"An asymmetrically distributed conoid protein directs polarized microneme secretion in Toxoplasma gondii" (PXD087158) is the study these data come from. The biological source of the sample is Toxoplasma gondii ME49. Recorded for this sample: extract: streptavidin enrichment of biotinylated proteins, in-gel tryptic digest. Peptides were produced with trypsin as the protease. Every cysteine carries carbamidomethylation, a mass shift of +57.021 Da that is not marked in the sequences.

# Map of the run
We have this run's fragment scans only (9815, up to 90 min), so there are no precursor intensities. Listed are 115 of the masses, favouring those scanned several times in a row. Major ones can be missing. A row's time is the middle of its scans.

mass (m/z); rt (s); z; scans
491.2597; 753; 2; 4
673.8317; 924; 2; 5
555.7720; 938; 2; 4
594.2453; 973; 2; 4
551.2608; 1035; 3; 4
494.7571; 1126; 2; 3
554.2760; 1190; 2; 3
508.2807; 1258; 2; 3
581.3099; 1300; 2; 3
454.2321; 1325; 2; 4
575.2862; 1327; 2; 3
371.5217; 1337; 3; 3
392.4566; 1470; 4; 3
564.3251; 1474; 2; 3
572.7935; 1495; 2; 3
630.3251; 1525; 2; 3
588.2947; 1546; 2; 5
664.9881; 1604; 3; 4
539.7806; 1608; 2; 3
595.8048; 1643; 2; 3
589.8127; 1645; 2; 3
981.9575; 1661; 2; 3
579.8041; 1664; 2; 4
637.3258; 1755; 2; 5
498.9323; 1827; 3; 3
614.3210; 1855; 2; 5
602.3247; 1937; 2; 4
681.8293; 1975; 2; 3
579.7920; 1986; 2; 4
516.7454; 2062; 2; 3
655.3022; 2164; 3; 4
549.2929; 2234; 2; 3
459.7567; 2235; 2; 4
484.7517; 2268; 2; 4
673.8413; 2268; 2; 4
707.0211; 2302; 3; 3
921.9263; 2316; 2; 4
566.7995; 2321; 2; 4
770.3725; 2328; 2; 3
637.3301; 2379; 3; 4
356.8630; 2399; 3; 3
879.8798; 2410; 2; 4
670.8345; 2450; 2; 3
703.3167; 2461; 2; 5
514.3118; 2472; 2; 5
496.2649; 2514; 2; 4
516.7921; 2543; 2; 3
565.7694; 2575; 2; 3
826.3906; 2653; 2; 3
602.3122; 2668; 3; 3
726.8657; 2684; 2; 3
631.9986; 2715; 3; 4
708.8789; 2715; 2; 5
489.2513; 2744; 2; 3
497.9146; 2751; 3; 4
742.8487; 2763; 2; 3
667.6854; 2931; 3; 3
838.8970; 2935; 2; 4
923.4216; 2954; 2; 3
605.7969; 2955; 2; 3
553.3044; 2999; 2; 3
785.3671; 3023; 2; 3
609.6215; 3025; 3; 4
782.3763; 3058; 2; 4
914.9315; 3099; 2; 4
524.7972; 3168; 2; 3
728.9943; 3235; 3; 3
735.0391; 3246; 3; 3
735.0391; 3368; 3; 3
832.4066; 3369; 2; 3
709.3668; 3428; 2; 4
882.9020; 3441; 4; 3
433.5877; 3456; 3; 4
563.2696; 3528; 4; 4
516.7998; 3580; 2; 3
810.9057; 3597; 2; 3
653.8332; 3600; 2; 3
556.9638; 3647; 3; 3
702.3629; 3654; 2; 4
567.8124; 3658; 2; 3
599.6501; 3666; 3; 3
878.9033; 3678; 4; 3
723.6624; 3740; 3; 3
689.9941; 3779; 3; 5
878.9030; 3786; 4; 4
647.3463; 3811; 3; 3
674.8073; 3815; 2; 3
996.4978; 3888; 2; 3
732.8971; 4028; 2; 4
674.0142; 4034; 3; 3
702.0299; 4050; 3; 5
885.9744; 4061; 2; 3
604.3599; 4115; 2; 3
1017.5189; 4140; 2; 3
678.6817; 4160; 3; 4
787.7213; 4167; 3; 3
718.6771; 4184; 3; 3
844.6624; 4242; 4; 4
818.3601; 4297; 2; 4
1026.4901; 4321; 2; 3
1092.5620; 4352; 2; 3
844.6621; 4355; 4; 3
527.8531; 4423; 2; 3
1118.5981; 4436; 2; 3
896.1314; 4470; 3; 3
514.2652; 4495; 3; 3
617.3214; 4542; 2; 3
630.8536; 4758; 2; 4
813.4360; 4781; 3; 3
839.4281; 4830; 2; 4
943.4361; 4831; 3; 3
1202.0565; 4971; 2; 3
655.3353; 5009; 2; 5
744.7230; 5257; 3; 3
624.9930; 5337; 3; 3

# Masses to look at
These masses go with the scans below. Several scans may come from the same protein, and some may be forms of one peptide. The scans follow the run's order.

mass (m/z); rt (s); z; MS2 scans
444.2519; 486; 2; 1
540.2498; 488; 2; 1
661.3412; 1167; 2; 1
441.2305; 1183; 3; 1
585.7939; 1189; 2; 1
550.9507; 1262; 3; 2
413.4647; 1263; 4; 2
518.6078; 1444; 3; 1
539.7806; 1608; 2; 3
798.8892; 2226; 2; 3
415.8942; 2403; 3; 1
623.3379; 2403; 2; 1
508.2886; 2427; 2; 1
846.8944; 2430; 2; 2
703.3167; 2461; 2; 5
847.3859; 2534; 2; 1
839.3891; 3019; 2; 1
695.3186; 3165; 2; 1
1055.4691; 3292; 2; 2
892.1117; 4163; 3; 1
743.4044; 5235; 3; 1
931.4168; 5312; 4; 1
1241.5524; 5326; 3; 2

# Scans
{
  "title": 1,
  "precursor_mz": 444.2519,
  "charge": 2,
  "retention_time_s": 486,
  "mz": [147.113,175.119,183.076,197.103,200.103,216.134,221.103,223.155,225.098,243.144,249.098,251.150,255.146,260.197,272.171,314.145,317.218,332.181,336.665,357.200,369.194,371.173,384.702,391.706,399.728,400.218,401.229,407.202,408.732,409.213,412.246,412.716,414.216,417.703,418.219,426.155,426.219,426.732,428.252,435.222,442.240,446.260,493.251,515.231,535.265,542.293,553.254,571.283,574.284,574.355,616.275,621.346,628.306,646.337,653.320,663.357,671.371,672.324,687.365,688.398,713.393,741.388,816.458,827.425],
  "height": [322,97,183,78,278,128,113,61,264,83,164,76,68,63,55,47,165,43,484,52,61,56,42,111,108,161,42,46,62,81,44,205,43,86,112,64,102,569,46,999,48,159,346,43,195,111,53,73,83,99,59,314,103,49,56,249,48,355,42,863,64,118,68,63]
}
Peak labels: y1 at 147.113; y2 at 260.197; y3 at 317.218; y4 at 446.260; y5 at 574.355; y6 at 688.398; y7 at 816.458; y7^2 at 408.732; b2 at 200.103; b3 at 314.145; b4 at 442.240; b5 at 571.283; b6 at 628.306; b7 at 741.388; y4-H2O at 428.252; y6-NH3 at 671.371; y7-H2O^2 at 399.728; y7-NH3^2 at 400.218; b2-NH3 at 183.076; a7 at 713.393
Interpretation: AQNKEGIK (almost certain, 99%)
From: glutamate dehydrogenase (NADP(+)) (TGME49_293180, A0A125YZM4)

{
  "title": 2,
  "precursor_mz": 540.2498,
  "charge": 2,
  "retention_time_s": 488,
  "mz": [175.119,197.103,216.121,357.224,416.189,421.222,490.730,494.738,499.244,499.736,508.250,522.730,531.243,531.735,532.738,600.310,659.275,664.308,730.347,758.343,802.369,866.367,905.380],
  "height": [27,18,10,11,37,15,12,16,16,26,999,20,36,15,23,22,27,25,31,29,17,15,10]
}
Peak labels: y1 at 175.119; y3 at 421.222; y5 at 664.308; y7 at 866.367; b4 at 416.189; b6 at 659.275; b7 at 758.343; b8 at 905.380; y3-CH4SO at 357.224; y5-CH4SO at 600.310; y7-CH4SO at 802.369; b2-NH3 at 197.103; a7 at 730.347; precursor-CH4SO^2 at 508.250; precursor-H2O^2 at 531.243; precursor-NH3^2 at 531.735
Interpretation: GRSDNEVM(+15.99)R (almost certain, 99%)
From: glutamate dehydrogenase (NADP(+)) (TGME49_293180, A0A125YZM4)

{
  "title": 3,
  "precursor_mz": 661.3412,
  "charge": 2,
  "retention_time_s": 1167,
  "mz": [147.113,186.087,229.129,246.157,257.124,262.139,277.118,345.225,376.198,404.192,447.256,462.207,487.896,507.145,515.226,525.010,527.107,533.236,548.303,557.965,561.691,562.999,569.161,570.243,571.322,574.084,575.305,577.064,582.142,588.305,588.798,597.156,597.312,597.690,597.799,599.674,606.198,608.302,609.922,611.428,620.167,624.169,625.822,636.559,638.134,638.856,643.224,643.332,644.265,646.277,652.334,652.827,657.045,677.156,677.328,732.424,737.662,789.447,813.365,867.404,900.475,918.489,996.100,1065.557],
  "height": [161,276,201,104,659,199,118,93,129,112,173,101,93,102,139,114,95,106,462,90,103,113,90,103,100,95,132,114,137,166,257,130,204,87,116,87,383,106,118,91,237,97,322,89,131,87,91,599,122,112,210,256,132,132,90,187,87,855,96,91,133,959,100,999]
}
Peak labels: y1 at 147.113; y2 at 262.139; y4 at 447.256; y5 at 548.303; y7 at 732.424; y8 at 789.447; y9 at 918.489; y10 at 1065.557; y11^2 at 597.312; y12^2 at 625.822; b3 at 257.124; b4 at 404.192; b5 at 533.236; y9-H2O at 900.475; y11-H2O^2 at 588.305; y11-NH3^2 at 588.798; b5-H2O at 515.226; b7-NH3 at 644.265; a3 at 229.129; a4 at 376.198; precursor-H2O^2 at 652.334; precursor-NH3^2 at 652.827; int. GQ at 186.087; int. FE at 277.118
Interpretation: AGQFEGALTGKDK (almost certain, 99%)
From: glutamate dehydrogenase (NADP(+)) (TGME49_293180, A0A125YZM4)

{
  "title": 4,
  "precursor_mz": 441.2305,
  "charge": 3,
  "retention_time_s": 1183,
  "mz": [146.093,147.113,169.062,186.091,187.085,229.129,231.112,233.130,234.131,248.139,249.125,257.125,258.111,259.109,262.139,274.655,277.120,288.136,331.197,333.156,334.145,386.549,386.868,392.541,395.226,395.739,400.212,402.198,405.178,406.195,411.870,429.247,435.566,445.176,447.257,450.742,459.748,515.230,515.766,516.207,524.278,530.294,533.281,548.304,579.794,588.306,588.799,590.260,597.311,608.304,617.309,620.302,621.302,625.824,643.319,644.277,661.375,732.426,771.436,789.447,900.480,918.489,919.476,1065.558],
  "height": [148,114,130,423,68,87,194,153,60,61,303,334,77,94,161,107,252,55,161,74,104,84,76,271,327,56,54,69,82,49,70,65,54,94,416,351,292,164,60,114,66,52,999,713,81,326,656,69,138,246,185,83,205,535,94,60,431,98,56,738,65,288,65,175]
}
The same neutral mass as scan 3, at another charge and at about the same time. The peaks in common include scan 3's y4, y5, y7, y8, y9, y10, y11^2 and y12^2.
Peak labels: y1 at 147.113; y2 at 262.139; y4 at 447.257; y5 at 548.304; y5^2 at 274.655; y6^2 at 331.197; y7 at 732.426; y8 at 789.447; y8^2 at 395.226; y9 at 918.489; y9^2 at 459.748; y10 at 1065.558; y10^2 at 533.281; y11^2 at 597.311; y12^2 at 625.824; b3 at 257.125; b6 at 590.260; y4-H2O at 429.247; y5-H2O at 530.294; y8-H2O at 771.436; y9-H2O at 900.480; y9-H2O^2 at 450.742; y10-H2O^2 at 524.278; y11-H2O^2 at 588.306; y11-NH3^2 at 588.799; y12-NH3^2 at 617.309; b5-H2O at 515.230; b5-NH3 at 516.207; a3 at 229.129; int. FE-CO at 249.125; int. EGA at 258.111; int. FE-H2O at 259.109; int. FE at 277.120; int. GQF at 333.156; int. TGKD at 402.198; int. QFE at 405.178
Interpretation: AGQFEGALTGKDK (almost certain, 99%)
From: glutamate dehydrogenase (NADP(+)) (TGME49_293180, A0A125YZM4)

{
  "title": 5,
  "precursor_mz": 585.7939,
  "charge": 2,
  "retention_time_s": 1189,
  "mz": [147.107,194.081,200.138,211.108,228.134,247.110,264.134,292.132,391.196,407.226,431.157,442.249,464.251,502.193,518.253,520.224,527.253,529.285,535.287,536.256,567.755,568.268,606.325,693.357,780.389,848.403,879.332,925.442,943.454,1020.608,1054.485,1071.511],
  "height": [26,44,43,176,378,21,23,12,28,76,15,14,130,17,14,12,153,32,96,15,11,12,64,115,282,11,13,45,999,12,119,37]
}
Peak labels: y3 at 407.226; y4 at 464.251; y5 at 535.287; y6 at 606.325; y7 at 693.357; y8 at 780.389; y9 at 943.454; y10 at 1071.511; y10^2 at 536.256; b2 at 228.134; b3 at 391.196; y9-H2O at 925.442; y10-NH3 at 1054.485; y10-H2O^2 at 527.253; b2-NH3 at 211.108; a2 at 200.138; int. QY-CO at 264.134; int. QY at 292.132
Interpretation: VQYSSAAGPYK (almost certain, 99%)
From: glutamate dehydrogenase (NADP(+)) (TGME49_293180, A0A125YZM4)

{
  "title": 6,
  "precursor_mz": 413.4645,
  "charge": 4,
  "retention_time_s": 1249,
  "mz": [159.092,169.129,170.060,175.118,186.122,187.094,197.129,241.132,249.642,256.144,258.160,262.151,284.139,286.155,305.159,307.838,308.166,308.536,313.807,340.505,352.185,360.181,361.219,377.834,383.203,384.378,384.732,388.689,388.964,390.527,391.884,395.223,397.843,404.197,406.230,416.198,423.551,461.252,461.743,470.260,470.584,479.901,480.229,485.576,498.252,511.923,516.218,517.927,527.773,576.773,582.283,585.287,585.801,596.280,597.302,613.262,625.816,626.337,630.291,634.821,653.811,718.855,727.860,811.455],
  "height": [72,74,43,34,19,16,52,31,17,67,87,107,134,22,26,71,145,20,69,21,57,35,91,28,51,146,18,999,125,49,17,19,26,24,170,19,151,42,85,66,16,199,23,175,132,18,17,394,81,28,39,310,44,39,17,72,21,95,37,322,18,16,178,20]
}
Peak labels: y1 at 175.118; y2 at 262.151; y3 at 361.219; y4^2 at 249.642; y5 at 626.337; y7 at 811.455; y7^2 at 406.230; y8^2 at 470.260; y9^2 at 527.773; y9^3 at 352.185; y10^2 at 585.287; y10^3 at 390.527; y11^2 at 634.821; y11^3 at 423.551; y12^2 at 727.860; y12^3 at 485.576; y13^3 at 517.927; b2 at 197.129; b3 at 383.203; b5 at 597.302; y4-NH3^2 at 241.132; y5-NH3^2 at 305.159; y8-H2O^2 at 461.252; y8-NH3^2 at 461.743; y10-NH3^2 at 576.773; y11-H2O^2 at 625.816; y12-H2O^2 at 718.855; int. PW-CO at 256.144; int. WV-CO at 258.160; int. PW at 284.139; int. WV at 286.155; int. PWVDD at 613.262; immonium W at 159.092
Interpretation: VPWVDDQGKQHVSR (almost certain, 99%)
From: glutamate dehydrogenase (NADP(+)) (TGME49_293180, A0A125YZM4)

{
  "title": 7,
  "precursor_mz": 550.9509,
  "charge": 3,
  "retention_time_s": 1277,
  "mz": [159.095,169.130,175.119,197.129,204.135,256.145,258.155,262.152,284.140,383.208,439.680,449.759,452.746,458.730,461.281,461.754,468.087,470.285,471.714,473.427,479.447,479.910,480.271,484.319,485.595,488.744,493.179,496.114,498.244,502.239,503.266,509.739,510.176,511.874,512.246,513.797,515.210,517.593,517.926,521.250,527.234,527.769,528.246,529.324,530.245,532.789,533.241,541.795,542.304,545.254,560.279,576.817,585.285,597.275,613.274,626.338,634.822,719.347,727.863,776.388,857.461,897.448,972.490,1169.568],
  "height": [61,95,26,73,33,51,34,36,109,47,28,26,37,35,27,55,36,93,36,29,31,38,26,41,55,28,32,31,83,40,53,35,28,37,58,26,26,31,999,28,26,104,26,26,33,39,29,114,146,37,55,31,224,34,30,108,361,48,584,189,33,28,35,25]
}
Same neutral mass as scan 6, at another charge and at about the same time. Shared peaks include that scan's y1, y2, y5, y9^2, y10^2, y11^2, y12^2 and y13^3.
Peak labels: y1 at 175.119; y2 at 262.152; y5 at 626.338; y9^2 at 527.769; y10 at 1169.568; y10^2 at 585.285; y11^2 at 634.822; y12^2 at 727.863; y13^2 at 776.388; y13^3 at 517.926; b2 at 197.129; b3 at 383.208; y4-H2O at 480.271; y12-NH3^2 at 719.347; int. PW-CO at 256.145; int. PW at 284.140; immonium W at 159.095
Interpretation: VPWVDDQGKQHVSR (almost certain, 99%)
From: glutamate dehydrogenase (NADP(+)) (TGME49_293180, A0A125YZM4)

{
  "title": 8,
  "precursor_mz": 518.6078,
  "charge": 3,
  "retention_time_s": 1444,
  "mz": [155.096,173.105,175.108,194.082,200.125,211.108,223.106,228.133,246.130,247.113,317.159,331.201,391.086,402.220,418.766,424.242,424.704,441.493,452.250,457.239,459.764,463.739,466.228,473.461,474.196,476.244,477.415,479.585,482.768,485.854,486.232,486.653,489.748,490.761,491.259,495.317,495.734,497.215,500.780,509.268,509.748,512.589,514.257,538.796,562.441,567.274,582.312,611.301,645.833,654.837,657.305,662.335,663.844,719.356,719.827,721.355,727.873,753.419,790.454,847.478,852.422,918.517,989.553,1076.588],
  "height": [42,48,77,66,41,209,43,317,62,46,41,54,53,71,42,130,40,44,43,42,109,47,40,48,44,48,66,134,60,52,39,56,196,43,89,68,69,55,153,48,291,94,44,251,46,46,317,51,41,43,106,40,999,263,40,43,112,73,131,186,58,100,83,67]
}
Relative to scan 5, the neutral mass is about 383.23 Da heavier. The peaks in common include scan 5's b2. Shifted by that mass: scan 5's y3 to 790.454 (y7 here), y4 to 847.478 (y8 here), y5 to 918.517 (y9 here), y6 to 989.553 (y10 here), y7 to 1076.588 (y11 here).
Peak labels: y7 at 790.454; y8 at 847.478; y8^2 at 424.242; y9 at 918.517; y9^2 at 459.764; y10 at 989.553; y11 at 1076.588; y11^2 at 538.796; y12^2 at 582.312; y13^2 at 663.844; y14^2 at 727.873; b2 at 228.133; y13-H2O^2 at 654.837; y14-NH3^2 at 719.356; b2-NH3 at 211.108
Interpretation: VQYSSAAGPYKGGLR (almost certain, 99%)
From: glutamate dehydrogenase (NADP(+)) (TGME49_293180, A0A125YZM4)

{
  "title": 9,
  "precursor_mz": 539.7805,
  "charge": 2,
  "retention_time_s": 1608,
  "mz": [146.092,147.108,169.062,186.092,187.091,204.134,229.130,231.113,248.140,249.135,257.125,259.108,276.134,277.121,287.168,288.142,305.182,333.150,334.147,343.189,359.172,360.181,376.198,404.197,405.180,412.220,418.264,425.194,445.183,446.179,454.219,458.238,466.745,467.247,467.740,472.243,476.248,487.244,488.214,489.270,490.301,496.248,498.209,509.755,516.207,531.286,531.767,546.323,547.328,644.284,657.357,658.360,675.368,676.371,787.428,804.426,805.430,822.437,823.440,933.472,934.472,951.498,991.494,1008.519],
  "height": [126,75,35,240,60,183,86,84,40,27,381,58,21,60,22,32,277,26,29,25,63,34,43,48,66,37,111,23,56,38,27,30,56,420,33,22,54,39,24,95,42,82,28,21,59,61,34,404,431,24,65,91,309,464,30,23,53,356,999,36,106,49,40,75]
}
Against scan 3, this peptide measures about 243.12 Da lighter. Recurring here: that scan's b3 and b4. Moved by the same mass: that scan's y4 to 204.134 (y2 here), y5 to 305.182 (y3 here), y8 to 546.323 (y6 here), y9 to 675.368 (y7 here), y10 to 822.437 (y8 here).
Peak labels: y2 at 204.134; y3 at 305.182; y4 at 418.264; y6 at 546.323; y7 at 675.368; y8 at 822.437; b3 at 257.125; b4 at 404.197; y3-H2O at 287.168; y7-H2O at 657.357; y8-H2O at 804.426; y9-NH3 at 933.472; y9-H2O^2 at 466.745; b5-NH3 at 516.207; a3 at 229.130; a4 at 376.198; int. QFE at 405.180
Interpretation: AGQFEGALTGK (almost certain, 99%)
From: glutamate dehydrogenase (NADP(+)) (TGME49_293180, A0A125YZM4)

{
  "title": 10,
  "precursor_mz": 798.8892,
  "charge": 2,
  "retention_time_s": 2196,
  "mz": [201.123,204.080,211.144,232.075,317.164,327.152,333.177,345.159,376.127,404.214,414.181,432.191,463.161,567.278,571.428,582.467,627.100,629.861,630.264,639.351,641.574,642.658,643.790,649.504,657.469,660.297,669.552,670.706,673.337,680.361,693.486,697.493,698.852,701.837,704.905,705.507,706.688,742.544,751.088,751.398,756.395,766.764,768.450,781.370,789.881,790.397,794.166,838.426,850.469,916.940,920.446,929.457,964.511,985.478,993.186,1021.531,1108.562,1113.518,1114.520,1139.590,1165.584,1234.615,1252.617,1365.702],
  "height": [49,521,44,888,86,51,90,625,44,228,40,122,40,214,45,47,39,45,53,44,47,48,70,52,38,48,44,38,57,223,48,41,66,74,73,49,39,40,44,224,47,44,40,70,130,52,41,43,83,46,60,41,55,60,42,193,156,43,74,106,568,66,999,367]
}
Peak labels: y3 at 333.177; y4 at 404.214; y5 at 567.278; y6 at 680.361; y7 at 751.398; y8 at 850.469; y9 at 964.511; y10 at 1021.531; y11 at 1108.562; y12 at 1165.584; y13 at 1252.617; y14 at 1365.702; b2 at 232.075; b3 at 345.159; b4 at 432.191; y13-H2O at 1234.615; b3-H2O at 327.152; b4-H2O at 414.181; a2 at 204.080; a3 at 317.164; precursor-H2O^2 at 789.881; int. IS at 201.123
Interpretation: CAISGSGNVALYAGEK (almost certain, 99%)
From: glutamate dehydrogenase (NADP(+)) (TGME49_293180, A0A125YZM4)

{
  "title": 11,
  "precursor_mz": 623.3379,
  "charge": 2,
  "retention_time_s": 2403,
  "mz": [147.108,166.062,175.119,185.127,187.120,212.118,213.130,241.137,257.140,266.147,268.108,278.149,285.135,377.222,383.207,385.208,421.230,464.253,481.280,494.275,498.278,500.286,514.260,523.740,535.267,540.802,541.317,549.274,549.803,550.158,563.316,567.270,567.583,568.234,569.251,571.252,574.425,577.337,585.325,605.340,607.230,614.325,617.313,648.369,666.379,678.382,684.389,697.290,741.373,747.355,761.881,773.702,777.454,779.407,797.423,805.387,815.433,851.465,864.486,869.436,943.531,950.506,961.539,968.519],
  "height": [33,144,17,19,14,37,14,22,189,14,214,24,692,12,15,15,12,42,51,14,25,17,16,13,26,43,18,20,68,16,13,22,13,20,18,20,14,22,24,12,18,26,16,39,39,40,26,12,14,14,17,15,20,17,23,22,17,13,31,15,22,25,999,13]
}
Peak labels: y3 at 377.222; y4 at 464.253; y5 at 577.337; y6 at 678.382; y7 at 777.454; y8 at 864.486; y9 at 961.539; y10^2 at 549.803; b2 at 285.135; b9 at 968.519; y9-H2O at 943.531; y10-H2O^2 at 540.802; b9-H2O at 950.506; a2 at 257.140; int. PSVT at 385.208; int. PSVTLS at 585.325
Interpretation: FHPSVTLSVMK (almost certain, 99%)
From: glutamate dehydrogenase (NADP(+)) (TGME49_293180, A0A125YZM4)

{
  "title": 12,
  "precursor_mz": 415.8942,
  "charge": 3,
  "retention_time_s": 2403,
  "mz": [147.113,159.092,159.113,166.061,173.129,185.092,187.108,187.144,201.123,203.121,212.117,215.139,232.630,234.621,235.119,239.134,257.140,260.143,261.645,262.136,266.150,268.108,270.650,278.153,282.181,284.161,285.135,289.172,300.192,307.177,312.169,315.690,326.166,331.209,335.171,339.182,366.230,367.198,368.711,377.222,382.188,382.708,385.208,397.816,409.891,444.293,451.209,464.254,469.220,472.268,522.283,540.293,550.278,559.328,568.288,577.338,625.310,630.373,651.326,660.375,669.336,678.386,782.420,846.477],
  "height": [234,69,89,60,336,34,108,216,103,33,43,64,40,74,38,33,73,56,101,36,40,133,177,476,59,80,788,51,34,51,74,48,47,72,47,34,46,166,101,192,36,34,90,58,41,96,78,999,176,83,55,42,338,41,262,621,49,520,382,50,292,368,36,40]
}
Same neutral mass as scan 11, in a different charge state and at about the same time. Shared peaks include that scan's b2, y3, y4, y5 and y6.
Peak labels: y1 at 147.113; y2 at 278.153; y3 at 377.222; y4 at 464.254; y4^2 at 232.630; y5 at 577.338; y5^2 at 289.172; y6 at 678.386; b2 at 285.135; b3 at 382.188; b4 at 469.220; b5 at 568.288; b6 at 669.336; b6^2 at 335.171; b7 at 782.420; y2-H2O at 260.143; y5-H2O at 559.328; y6-H2O at 660.375; y8-H2O at 846.477; y9-H2O^2 at 472.268; b4-H2O at 451.209; b6-H2O at 651.326; b6-H2O^2 at 326.166; b7-H2O^2 at 382.708; a2 at 257.140; a5 at 540.293; precursor-H2O^3 at 409.891; int. SV-CO at 159.113; int. VT-CO at 173.129; int. PS at 185.092; int. SV at 187.108; int. TL-CO at 187.144; int. VT at 201.123; int. TL at 215.139; int. HP at 235.119; int. PSV-H2O at 266.150; int. LSV-H2O at 282.181; int. PSV at 284.161; int. LSV at 300.192; int. PSVT at 385.208
Interpretation: FHPSVTLSVMK (almost certain, 99%)
From: glutamate dehydrogenase (NADP(+)) (TGME49_293180, A0A125YZM4)

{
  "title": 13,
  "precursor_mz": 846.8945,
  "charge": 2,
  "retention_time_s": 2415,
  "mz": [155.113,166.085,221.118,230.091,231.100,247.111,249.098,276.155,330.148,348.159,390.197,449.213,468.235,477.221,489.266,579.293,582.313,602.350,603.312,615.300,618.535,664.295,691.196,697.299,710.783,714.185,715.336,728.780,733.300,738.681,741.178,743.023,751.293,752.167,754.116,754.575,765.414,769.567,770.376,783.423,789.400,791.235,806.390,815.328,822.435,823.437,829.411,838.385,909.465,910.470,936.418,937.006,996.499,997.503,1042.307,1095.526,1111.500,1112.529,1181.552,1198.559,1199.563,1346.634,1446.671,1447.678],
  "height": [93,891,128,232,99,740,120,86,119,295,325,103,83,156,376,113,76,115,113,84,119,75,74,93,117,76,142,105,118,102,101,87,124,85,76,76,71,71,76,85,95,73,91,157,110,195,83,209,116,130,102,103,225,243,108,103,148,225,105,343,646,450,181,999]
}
Peak labels: y2 at 276.155; y3 at 390.197; y4 at 489.266; y5 at 602.350; y6 at 765.414; y7 at 822.435; y8 at 909.465; y9 at 996.499; y11 at 1198.559; y13 at 1446.671; b2 at 247.111; b3 at 348.159; b3-H2O at 330.148; b4-H2O at 477.221; precursor-NH3^2 at 838.385; y8 13C at 910.470; y9 13C at 997.503
Interpretation: VM(+15.99)TFSDSSGYIVNEK (almost certain, 99%)
From: glutamate dehydrogenase (NADP(+)) (TGME49_293180, A0A125YZM4)

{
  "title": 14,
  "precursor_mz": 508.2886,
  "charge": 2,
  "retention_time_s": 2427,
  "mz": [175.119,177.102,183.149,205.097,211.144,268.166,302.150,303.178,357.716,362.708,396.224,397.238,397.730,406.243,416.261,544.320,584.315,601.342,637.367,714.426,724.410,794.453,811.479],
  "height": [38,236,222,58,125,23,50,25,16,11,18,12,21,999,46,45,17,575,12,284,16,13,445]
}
Peak labels: y1 at 175.119; y2 at 303.178; y3 at 416.261; y4 at 544.320; y5 at 601.342; y6 at 714.426; y6^2 at 357.716; y7 at 811.479; y7^2 at 406.243; b2 at 205.097; b3 at 302.150; y5-NH3 at 584.315; y7-NH3 at 794.453; y7-NH3^2 at 397.730; a2 at 177.102; int. PL-CO at 183.149; int. PL at 211.144; int. PLG at 268.166; int. PLGQ at 396.224; int. PLGQIQ at 637.367
Interpretation: GFPLGQIQR (almost certain, 99%)
From: glutamate dehydrogenase (NADP(+)) (TGME49_293180, A0A125YZM4)

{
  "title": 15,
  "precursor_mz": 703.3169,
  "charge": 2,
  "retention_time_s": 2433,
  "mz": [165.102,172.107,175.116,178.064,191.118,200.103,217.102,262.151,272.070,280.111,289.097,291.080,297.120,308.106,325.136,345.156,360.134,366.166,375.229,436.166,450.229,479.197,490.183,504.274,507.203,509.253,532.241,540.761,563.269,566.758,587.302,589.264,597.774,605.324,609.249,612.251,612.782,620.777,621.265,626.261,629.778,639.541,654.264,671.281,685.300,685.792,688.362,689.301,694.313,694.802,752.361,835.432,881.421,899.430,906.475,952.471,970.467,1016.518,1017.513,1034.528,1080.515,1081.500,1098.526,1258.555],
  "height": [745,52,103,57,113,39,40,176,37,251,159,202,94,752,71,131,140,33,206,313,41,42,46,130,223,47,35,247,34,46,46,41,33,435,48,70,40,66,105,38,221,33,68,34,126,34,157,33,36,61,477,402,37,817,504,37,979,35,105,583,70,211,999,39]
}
Peak labels: y1 at 175.116; y2 at 262.151; y4 at 504.274; y5 at 605.324; y6 at 752.361; y7 at 899.430; y8 at 970.467; y9 at 1098.526; y10 at 1258.555; y10^2 at 629.778; b2 at 308.106; b3 at 436.166; b4 at 507.203; b5 at 654.264; y6-CH4SO at 688.362; y7-CH4SO at 835.432; y7-H2O at 881.421; y9-CH4SO at 1034.528; y9-H2O at 1080.515; y9-NH3 at 1081.500; y9-H2O^2 at 540.761; y10-H2O^2 at 620.777; y10-NH3^2 at 621.265; a2 at 280.111; precursor-H2O^2 at 694.313; precursor-NH3^2 at 694.802; int. QA-CO at 172.107; int. QA at 200.103; int. CQ at 289.097; int. CQA at 360.134
Interpretation: FCQAFM(+15.99)TELSR (almost certain, 99%)
From: glutamate dehydrogenase (NADP(+)) (TGME49_293180, A0A125YZM4)

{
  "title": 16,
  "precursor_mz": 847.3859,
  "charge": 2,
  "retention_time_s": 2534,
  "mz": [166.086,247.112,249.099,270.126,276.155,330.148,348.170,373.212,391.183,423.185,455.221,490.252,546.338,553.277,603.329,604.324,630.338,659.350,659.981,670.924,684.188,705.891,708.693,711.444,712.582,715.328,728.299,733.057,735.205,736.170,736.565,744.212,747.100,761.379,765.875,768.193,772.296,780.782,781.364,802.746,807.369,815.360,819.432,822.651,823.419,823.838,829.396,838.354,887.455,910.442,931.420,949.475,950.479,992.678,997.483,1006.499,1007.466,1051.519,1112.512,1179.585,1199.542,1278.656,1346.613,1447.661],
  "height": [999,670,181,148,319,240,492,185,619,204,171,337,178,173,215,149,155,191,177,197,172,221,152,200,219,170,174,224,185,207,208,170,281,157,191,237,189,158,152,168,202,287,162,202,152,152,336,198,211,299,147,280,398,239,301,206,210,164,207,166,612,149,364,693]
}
Against scan 13, the neutral mass is about 0.98 Da heavier. Recurring here: scan 13's b2 and y2. Moved by the same mass: that scan's y3 to 391.183, y4 to 490.252, y5 to 603.329, y7 to 823.419, y9 to 997.483.
Peak labels: y2 at 276.155; y3 at 391.183; y4 at 490.252; y5 at 603.329; y7 at 823.419; y9 at 997.483; y10 at 1112.512; y11 at 1199.542; y12 at 1346.613; y13 at 1447.661; b2 at 247.112; y13-H2O^2 at 715.328; b3-H2O at 330.148
Interpretation: VM(+15.99)TFSDSSGYIVN(+0.98)EK (almost certain, 99%)
From: glutamate dehydrogenase (NADP(+)) (TGME49_293180, A0A125YZM4)

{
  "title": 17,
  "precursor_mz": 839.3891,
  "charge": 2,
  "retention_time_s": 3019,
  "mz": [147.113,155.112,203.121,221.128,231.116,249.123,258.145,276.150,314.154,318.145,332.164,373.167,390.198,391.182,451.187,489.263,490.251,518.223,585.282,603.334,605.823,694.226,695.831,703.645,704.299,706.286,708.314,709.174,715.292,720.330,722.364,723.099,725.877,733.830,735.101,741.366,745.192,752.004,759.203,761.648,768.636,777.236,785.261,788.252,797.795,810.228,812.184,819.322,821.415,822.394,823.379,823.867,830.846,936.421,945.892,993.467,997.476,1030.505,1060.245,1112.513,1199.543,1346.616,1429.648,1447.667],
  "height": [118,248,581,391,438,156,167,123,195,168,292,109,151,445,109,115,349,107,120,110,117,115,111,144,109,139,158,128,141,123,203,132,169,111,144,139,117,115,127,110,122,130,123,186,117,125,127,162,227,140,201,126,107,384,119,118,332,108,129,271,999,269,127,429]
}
Against scan 16, this peptide measures about 15.99 Da lighter. Recurring here: that scan's y3, y4, y5, y9, y10, y11, y12 and y13. Shifted by that mass: that scan's b2 to 231.116.
Peak labels: y1 at 147.113; y3 at 391.182; y4 at 490.251; y5 at 603.334; y9 at 997.476; y10 at 1112.513; y11 at 1199.543; y12 at 1346.616; y13 at 1447.667; b2 at 231.116; b3 at 332.164; y2-H2O at 258.145; y13-H2O at 1429.648; b3-H2O at 314.154; a2 at 203.121; int. TF-CO at 221.128; int. TF at 249.123
Interpretation: VMTFSDSSGYIVN(+0.98)EK (highly likely, 95%)
From: glutamate dehydrogenase (NADP(+)) (TGME49_293180, A0A125YZM4)

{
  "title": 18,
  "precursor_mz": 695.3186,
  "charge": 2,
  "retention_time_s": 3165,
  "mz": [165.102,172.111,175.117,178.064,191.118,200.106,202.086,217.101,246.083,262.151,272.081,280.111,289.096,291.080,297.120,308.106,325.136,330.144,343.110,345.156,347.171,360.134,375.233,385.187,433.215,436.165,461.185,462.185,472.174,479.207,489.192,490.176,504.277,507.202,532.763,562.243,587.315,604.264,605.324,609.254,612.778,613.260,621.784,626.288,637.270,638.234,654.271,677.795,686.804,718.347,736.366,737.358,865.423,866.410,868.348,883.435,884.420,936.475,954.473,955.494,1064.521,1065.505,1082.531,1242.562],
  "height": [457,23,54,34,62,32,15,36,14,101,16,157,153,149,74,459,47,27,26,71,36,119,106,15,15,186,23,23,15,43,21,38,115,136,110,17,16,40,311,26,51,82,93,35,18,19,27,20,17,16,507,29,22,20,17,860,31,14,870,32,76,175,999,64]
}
Compared with scan 15, the neutral mass is about 16.00 Da lighter. The peaks in common include scan 15's b2, b3, b4, b5, y1, y2, y4 and y5. Moved by the same mass: that scan's y6 to 736.366, y7 to 883.435, y8 to 954.473, y9 to 1082.531, y10 to 1242.562.
Peak labels: y1 at 175.117; y2 at 262.151; y3 at 375.233; y4 at 504.277; y5 at 605.324; y6 at 736.366; y7 at 883.435; y8 at 954.473; y9 at 1082.531; y10 at 1242.562; y10^2 at 621.784; b2 at 308.106; b3 at 436.165; b4 at 507.202; b5 at 654.271; y5-H2O at 587.315; y7-H2O at 865.423; y7-NH3 at 866.410; y7-H2O^2 at 433.215; y9-H2O at 1064.521; y9-NH3 at 1065.505; y9-H2O^2 at 532.763; y10-H2O^2 at 612.778; b4-H2O at 489.192; b4-NH3 at 490.176; b7-H2O at 868.348; a2 at 280.111; a4 at 479.207; precursor-NH3^2 at 686.804; int. CQ at 289.096; int. QAF at 347.171; int. CQA at 360.134
Interpretation: FCQAFMTELSR (almost certain, 99%)
From: glutamate dehydrogenase (NADP(+)) (TGME49_293180, A0A125YZM4)

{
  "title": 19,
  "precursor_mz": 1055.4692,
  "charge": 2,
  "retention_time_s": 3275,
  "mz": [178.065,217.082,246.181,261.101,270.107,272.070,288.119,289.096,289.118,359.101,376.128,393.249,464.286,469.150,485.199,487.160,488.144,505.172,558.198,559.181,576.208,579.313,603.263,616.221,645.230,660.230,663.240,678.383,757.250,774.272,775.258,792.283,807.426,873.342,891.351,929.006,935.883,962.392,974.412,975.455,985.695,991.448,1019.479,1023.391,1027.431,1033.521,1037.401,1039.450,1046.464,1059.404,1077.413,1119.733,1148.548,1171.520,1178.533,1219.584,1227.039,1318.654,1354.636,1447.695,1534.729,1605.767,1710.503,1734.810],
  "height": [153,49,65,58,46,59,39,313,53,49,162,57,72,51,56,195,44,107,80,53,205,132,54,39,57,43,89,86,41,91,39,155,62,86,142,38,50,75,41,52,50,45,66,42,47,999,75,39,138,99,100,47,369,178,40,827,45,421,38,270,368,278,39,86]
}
Peak labels: y2 at 246.181; y3 at 393.249; y4 at 464.286; y5 at 579.313; y6 at 678.383; y7 at 807.426; y9 at 1033.521; y10 at 1148.548; y11 at 1219.584; y12 at 1318.654; y13 at 1447.695; y14 at 1534.729; y15 at 1605.767; y16 at 1734.810; y18^2 at 975.455; b2 at 289.096; b3 at 376.128; b4 at 505.172; b5 at 576.208; b6 at 663.240; b7 at 792.283; b8 at 891.351; b9 at 962.392; b10 at 1077.413; b2-NH3 at 272.070; b3-NH3 at 359.101; b4-H2O at 487.160; b4-NH3 at 488.144; b5-H2O at 558.198; b5-NH3 at 559.181; b6-H2O at 645.230; b7-H2O at 774.272; b7-NH3 at 775.258; b8-H2O at 873.342; b10-H2O at 1059.404; a2 at 261.101; precursor-H2O^2 at 1046.464; int. SE at 217.082; int. SEA-H2O at 270.107; int. SEA at 288.119
Interpretation: CQSEASEVADPEEVDAFVK (almost certain, 99%)
From: glutamate dehydrogenase (NADP(+)) (TGME49_293180, A0A125YZM4)

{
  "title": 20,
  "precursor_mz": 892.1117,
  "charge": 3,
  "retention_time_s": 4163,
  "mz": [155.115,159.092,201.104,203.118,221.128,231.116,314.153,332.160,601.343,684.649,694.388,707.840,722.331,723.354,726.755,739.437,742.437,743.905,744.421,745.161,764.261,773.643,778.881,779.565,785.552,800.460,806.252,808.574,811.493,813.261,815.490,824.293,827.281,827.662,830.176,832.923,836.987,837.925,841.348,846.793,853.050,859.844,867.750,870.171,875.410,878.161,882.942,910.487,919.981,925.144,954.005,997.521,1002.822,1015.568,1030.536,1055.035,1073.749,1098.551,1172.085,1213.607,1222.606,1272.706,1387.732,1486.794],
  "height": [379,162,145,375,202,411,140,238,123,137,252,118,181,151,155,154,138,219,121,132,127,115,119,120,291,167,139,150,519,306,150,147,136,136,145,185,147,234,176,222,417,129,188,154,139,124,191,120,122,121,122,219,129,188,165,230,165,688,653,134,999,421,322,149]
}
Against scan 17, the neutral mass is about 996.55 Da heavier. Shared peaks include scan 17's b2 and b3. Moved by the same mass: that scan's y3 to 1387.732 (y12 here), y4 to 1486.794 (y13 here).
Peak labels: y5 at 601.343; y9 at 1015.568; y11 at 1272.706; y12 at 1387.732; y13 at 1486.794; y13^2 at 743.905; y16^2 at 910.487; y17^2 at 954.005; y18^2 at 997.521; y19^2 at 1055.035; y20^2 at 1098.551; y21^2 at 1172.085; y22^2 at 1222.606; b2 at 231.116; b3 at 332.160; y22-H2O^2 at 1213.607; b3-H2O at 314.153; a2 at 203.118
Interpretation: VMTFSDSSGYIVN(+0.98)EKGFPLGQIQR (almost certain, 99%)
From: glutamate dehydrogenase (NADP(+)) (TGME49_293180, A0A125YZM4)

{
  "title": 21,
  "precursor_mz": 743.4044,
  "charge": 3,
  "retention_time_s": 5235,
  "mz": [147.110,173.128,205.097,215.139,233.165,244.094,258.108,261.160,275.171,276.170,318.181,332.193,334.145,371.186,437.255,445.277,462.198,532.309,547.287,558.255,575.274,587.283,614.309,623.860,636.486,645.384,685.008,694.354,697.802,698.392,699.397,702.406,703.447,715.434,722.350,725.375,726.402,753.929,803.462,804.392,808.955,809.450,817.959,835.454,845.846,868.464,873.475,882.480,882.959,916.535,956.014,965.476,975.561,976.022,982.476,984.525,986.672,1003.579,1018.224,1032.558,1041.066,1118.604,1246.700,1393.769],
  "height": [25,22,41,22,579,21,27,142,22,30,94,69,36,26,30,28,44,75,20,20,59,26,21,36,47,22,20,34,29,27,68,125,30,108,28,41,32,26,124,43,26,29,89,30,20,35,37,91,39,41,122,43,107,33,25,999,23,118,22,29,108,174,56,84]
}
Peak labels: y3 at 275.171; y4 at 332.193; y5 at 445.277; y6 at 532.309; y9 at 803.462; y11 at 1003.579; y12 at 1118.604; y13 at 1246.700; y14 at 1393.769; y15^2 at 753.929; y16^2 at 817.959; y17^2 at 882.480; y18^2 at 956.014; y19^2 at 984.525; y20^2 at 1041.066; b2 at 261.160; b3 at 318.181; b6 at 722.350; y16-H2O^2 at 808.955; y16-NH3^2 at 809.450; y17-H2O^2 at 873.475; b8-NH3 at 965.476; b9-NH3^2 at 547.287; a2 at 233.165; a6 at 694.354; int. GF at 205.097; int. LT at 215.139; int. EQ at 258.108; int. FK at 276.170; int. GFEQ at 462.198
Interpretation: FLGFEQIFKN(+0.98)SLTGLSIGGAK (almost certain, 99%)
From: glutamate dehydrogenase (NADP(+)) (TGME49_293180, A0A125YZM4)

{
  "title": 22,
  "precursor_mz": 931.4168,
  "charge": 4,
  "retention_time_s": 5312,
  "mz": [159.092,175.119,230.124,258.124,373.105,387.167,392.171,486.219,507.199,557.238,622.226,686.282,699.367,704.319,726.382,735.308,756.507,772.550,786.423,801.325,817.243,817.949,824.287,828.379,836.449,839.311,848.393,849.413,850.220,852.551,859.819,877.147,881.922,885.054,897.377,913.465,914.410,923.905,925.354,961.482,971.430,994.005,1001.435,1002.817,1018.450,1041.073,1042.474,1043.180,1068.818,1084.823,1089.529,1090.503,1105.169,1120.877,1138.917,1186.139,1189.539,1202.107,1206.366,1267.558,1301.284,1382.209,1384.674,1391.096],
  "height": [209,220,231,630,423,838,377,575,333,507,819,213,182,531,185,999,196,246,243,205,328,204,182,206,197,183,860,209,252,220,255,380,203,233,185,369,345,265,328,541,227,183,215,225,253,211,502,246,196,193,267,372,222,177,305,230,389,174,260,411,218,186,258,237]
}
Peak labels: y1 at 175.119; y3 at 392.171; y4 at 507.199; y5 at 622.226; y6 at 735.308; y7 at 848.393; y8 at 961.482; y9 at 1089.529; y22^2 at 1267.558; b2 at 258.124; b3 at 387.167; b8 at 971.430; b9 at 1042.474; b10 at 1189.539; int. PCDIA at 557.238; immonium W at 159.092
Interpretation: AWEVPCDIAFPCATQNEISEEDAQLLIDN(+0.98)GCR (highly likely, 90%)
From: glutamate dehydrogenase (NADP(+)) (TGME49_293180, A0A125YZM4)

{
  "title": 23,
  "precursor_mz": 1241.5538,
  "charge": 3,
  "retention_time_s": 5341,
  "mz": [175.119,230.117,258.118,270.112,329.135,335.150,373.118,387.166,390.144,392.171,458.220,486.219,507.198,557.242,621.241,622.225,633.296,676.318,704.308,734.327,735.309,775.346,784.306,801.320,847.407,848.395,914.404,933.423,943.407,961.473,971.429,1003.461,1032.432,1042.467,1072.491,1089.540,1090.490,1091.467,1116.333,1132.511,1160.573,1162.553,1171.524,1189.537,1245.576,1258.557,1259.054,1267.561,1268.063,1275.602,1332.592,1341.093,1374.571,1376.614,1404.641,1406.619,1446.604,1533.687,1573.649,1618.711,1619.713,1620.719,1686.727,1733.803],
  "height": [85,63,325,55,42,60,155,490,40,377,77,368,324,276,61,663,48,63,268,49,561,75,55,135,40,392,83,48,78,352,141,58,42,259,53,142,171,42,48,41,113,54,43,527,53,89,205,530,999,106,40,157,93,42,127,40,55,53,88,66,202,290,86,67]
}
The same neutral mass as scan 22, at another charge and at about the same time. Shared peaks include scan 22's y3, y4, y5, y6, y7, y8, y9 and y22^2.
Peak labels: y1 at 175.119; y2 at 335.150; y3 at 392.171; y4 at 507.198; y5 at 622.225; y6 at 735.309; y7 at 848.395; y8 at 961.473; y9 at 1089.540; y10 at 1160.573; y11 at 1275.602; y12 at 1404.641; y13 at 1533.687; y14 at 1620.719; y15 at 1733.803; y22^2 at 1267.561; y23^2 at 1341.093; y24^2 at 1376.614; b3 at 387.166; b8 at 971.429; b9 at 1042.467; b10 at 1189.537; b14 at 1618.711; y22-NH3^2 at 1259.054; y23-NH3^2 at 1332.592; b10-H2O at 1171.524; int. PCD at 373.118; int. PCDIA at 557.242; int. PCDIAF at 704.308; y22^2 13C at 1268.063
Interpretation: AWEVPCDIAFPCATQNEISEEDAQLLIDN(+0.98)GCR (almost certain, 99%)
From: glutamate dehydrogenase (NADP(+)) (TGME49_293180, A0A125YZM4)

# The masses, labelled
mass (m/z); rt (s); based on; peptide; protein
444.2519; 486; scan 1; AQNKEGIK; glutamate dehydrogenase (NADP(+)) (A0A125YZM4)
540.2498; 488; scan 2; GRSDNEVM(+15.99)R; glutamate dehydrogenase (NADP(+)) (A0A125YZM4)
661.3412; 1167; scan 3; AGQFEGALTGKDK; glutamate dehydrogenase (NADP(+)) (A0A125YZM4)
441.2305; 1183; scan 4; AGQFEGALTGKDK; glutamate dehydrogenase (NADP(+)) (A0A125YZM4)
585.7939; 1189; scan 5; VQYSSAAGPYK; glutamate dehydrogenase (NADP(+)) (A0A125YZM4)
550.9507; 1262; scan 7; VPWVDDQGKQHVSR; glutamate dehydrogenase (NADP(+)) (A0A125YZM4)
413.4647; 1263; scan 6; VPWVDDQGKQHVSR; glutamate dehydrogenase (NADP(+)) (A0A125YZM4)
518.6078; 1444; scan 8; VQYSSAAGPYKGGLR; glutamate dehydrogenase (NADP(+)) (A0A125YZM4)
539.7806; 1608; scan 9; AGQFEGALTGK; glutamate dehydrogenase (NADP(+)) (A0A125YZM4)
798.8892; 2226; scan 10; CAISGSGNVALYAGEK; glutamate dehydrogenase (NADP(+)) (A0A125YZM4)
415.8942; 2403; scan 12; FHPSVTLSVMK; glutamate dehydrogenase (NADP(+)) (A0A125YZM4)
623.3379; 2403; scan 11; FHPSVTLSVMK; glutamate dehydrogenase (NADP(+)) (A0A125YZM4)
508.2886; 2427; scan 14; GFPLGQIQR; glutamate dehydrogenase (NADP(+)) (A0A125YZM4)
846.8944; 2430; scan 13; VM(+15.99)TFSDSSGYIVNEK; glutamate dehydrogenase (NADP(+)) (A0A125YZM4)
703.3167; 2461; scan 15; FCQAFM(+15.99)TELSR; glutamate dehydrogenase (NADP(+)) (A0A125YZM4)
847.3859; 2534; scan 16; VM(+15.99)TFSDSSGYIVN(+0.98)EK; glutamate dehydrogenase (NADP(+)) (A0A125YZM4)
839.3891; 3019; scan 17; VMTFSDSSGYIVN(+0.98)EK; glutamate dehydrogenase (NADP(+)) (A0A125YZM4)
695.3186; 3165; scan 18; FCQAFMTELSR; glutamate dehydrogenase (NADP(+)) (A0A125YZM4)
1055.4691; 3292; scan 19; CQSEASEVADPEEVDAFVK; glutamate dehydrogenase (NADP(+)) (A0A125YZM4)
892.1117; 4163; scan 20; VMTFSDSSGYIVN(+0.98)EKGFPLGQIQR; glutamate dehydrogenase (NADP(+)) (A0A125YZM4)
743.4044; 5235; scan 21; FLGFEQIFKN(+0.98)SLTGLSIGGAK; glutamate dehydrogenase (NADP(+)) (A0A125YZM4)
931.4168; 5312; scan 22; AWEVPCDIAFPCATQNEISEEDAQLLIDN(+0.98)GCR; glutamate dehydrogenase (NADP(+)) (A0A125YZM4)
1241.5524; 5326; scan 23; AWEVPCDIAFPCATQNEISEEDAQLLIDN(+0.98)GCR; glutamate dehydrogenase (NADP(+)) (A0A125YZM4)

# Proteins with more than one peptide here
- Scans 1, 2, 3, 4, 5, 6, 7, 8, 9, 10, 11, 12, 13, 14, 15, 16, 17, 18, 19, 20, 21, 22 and 23: 16 peptides of glutamate dehydrogenase (NADP(+)) (TGME49_293180, A0A125YZM4). These scans cover residues 121-139, 190-203, 207-253, 262-281, 313-325, 351-358, 362-377, 385-408 and 439-470 of its 578 residues.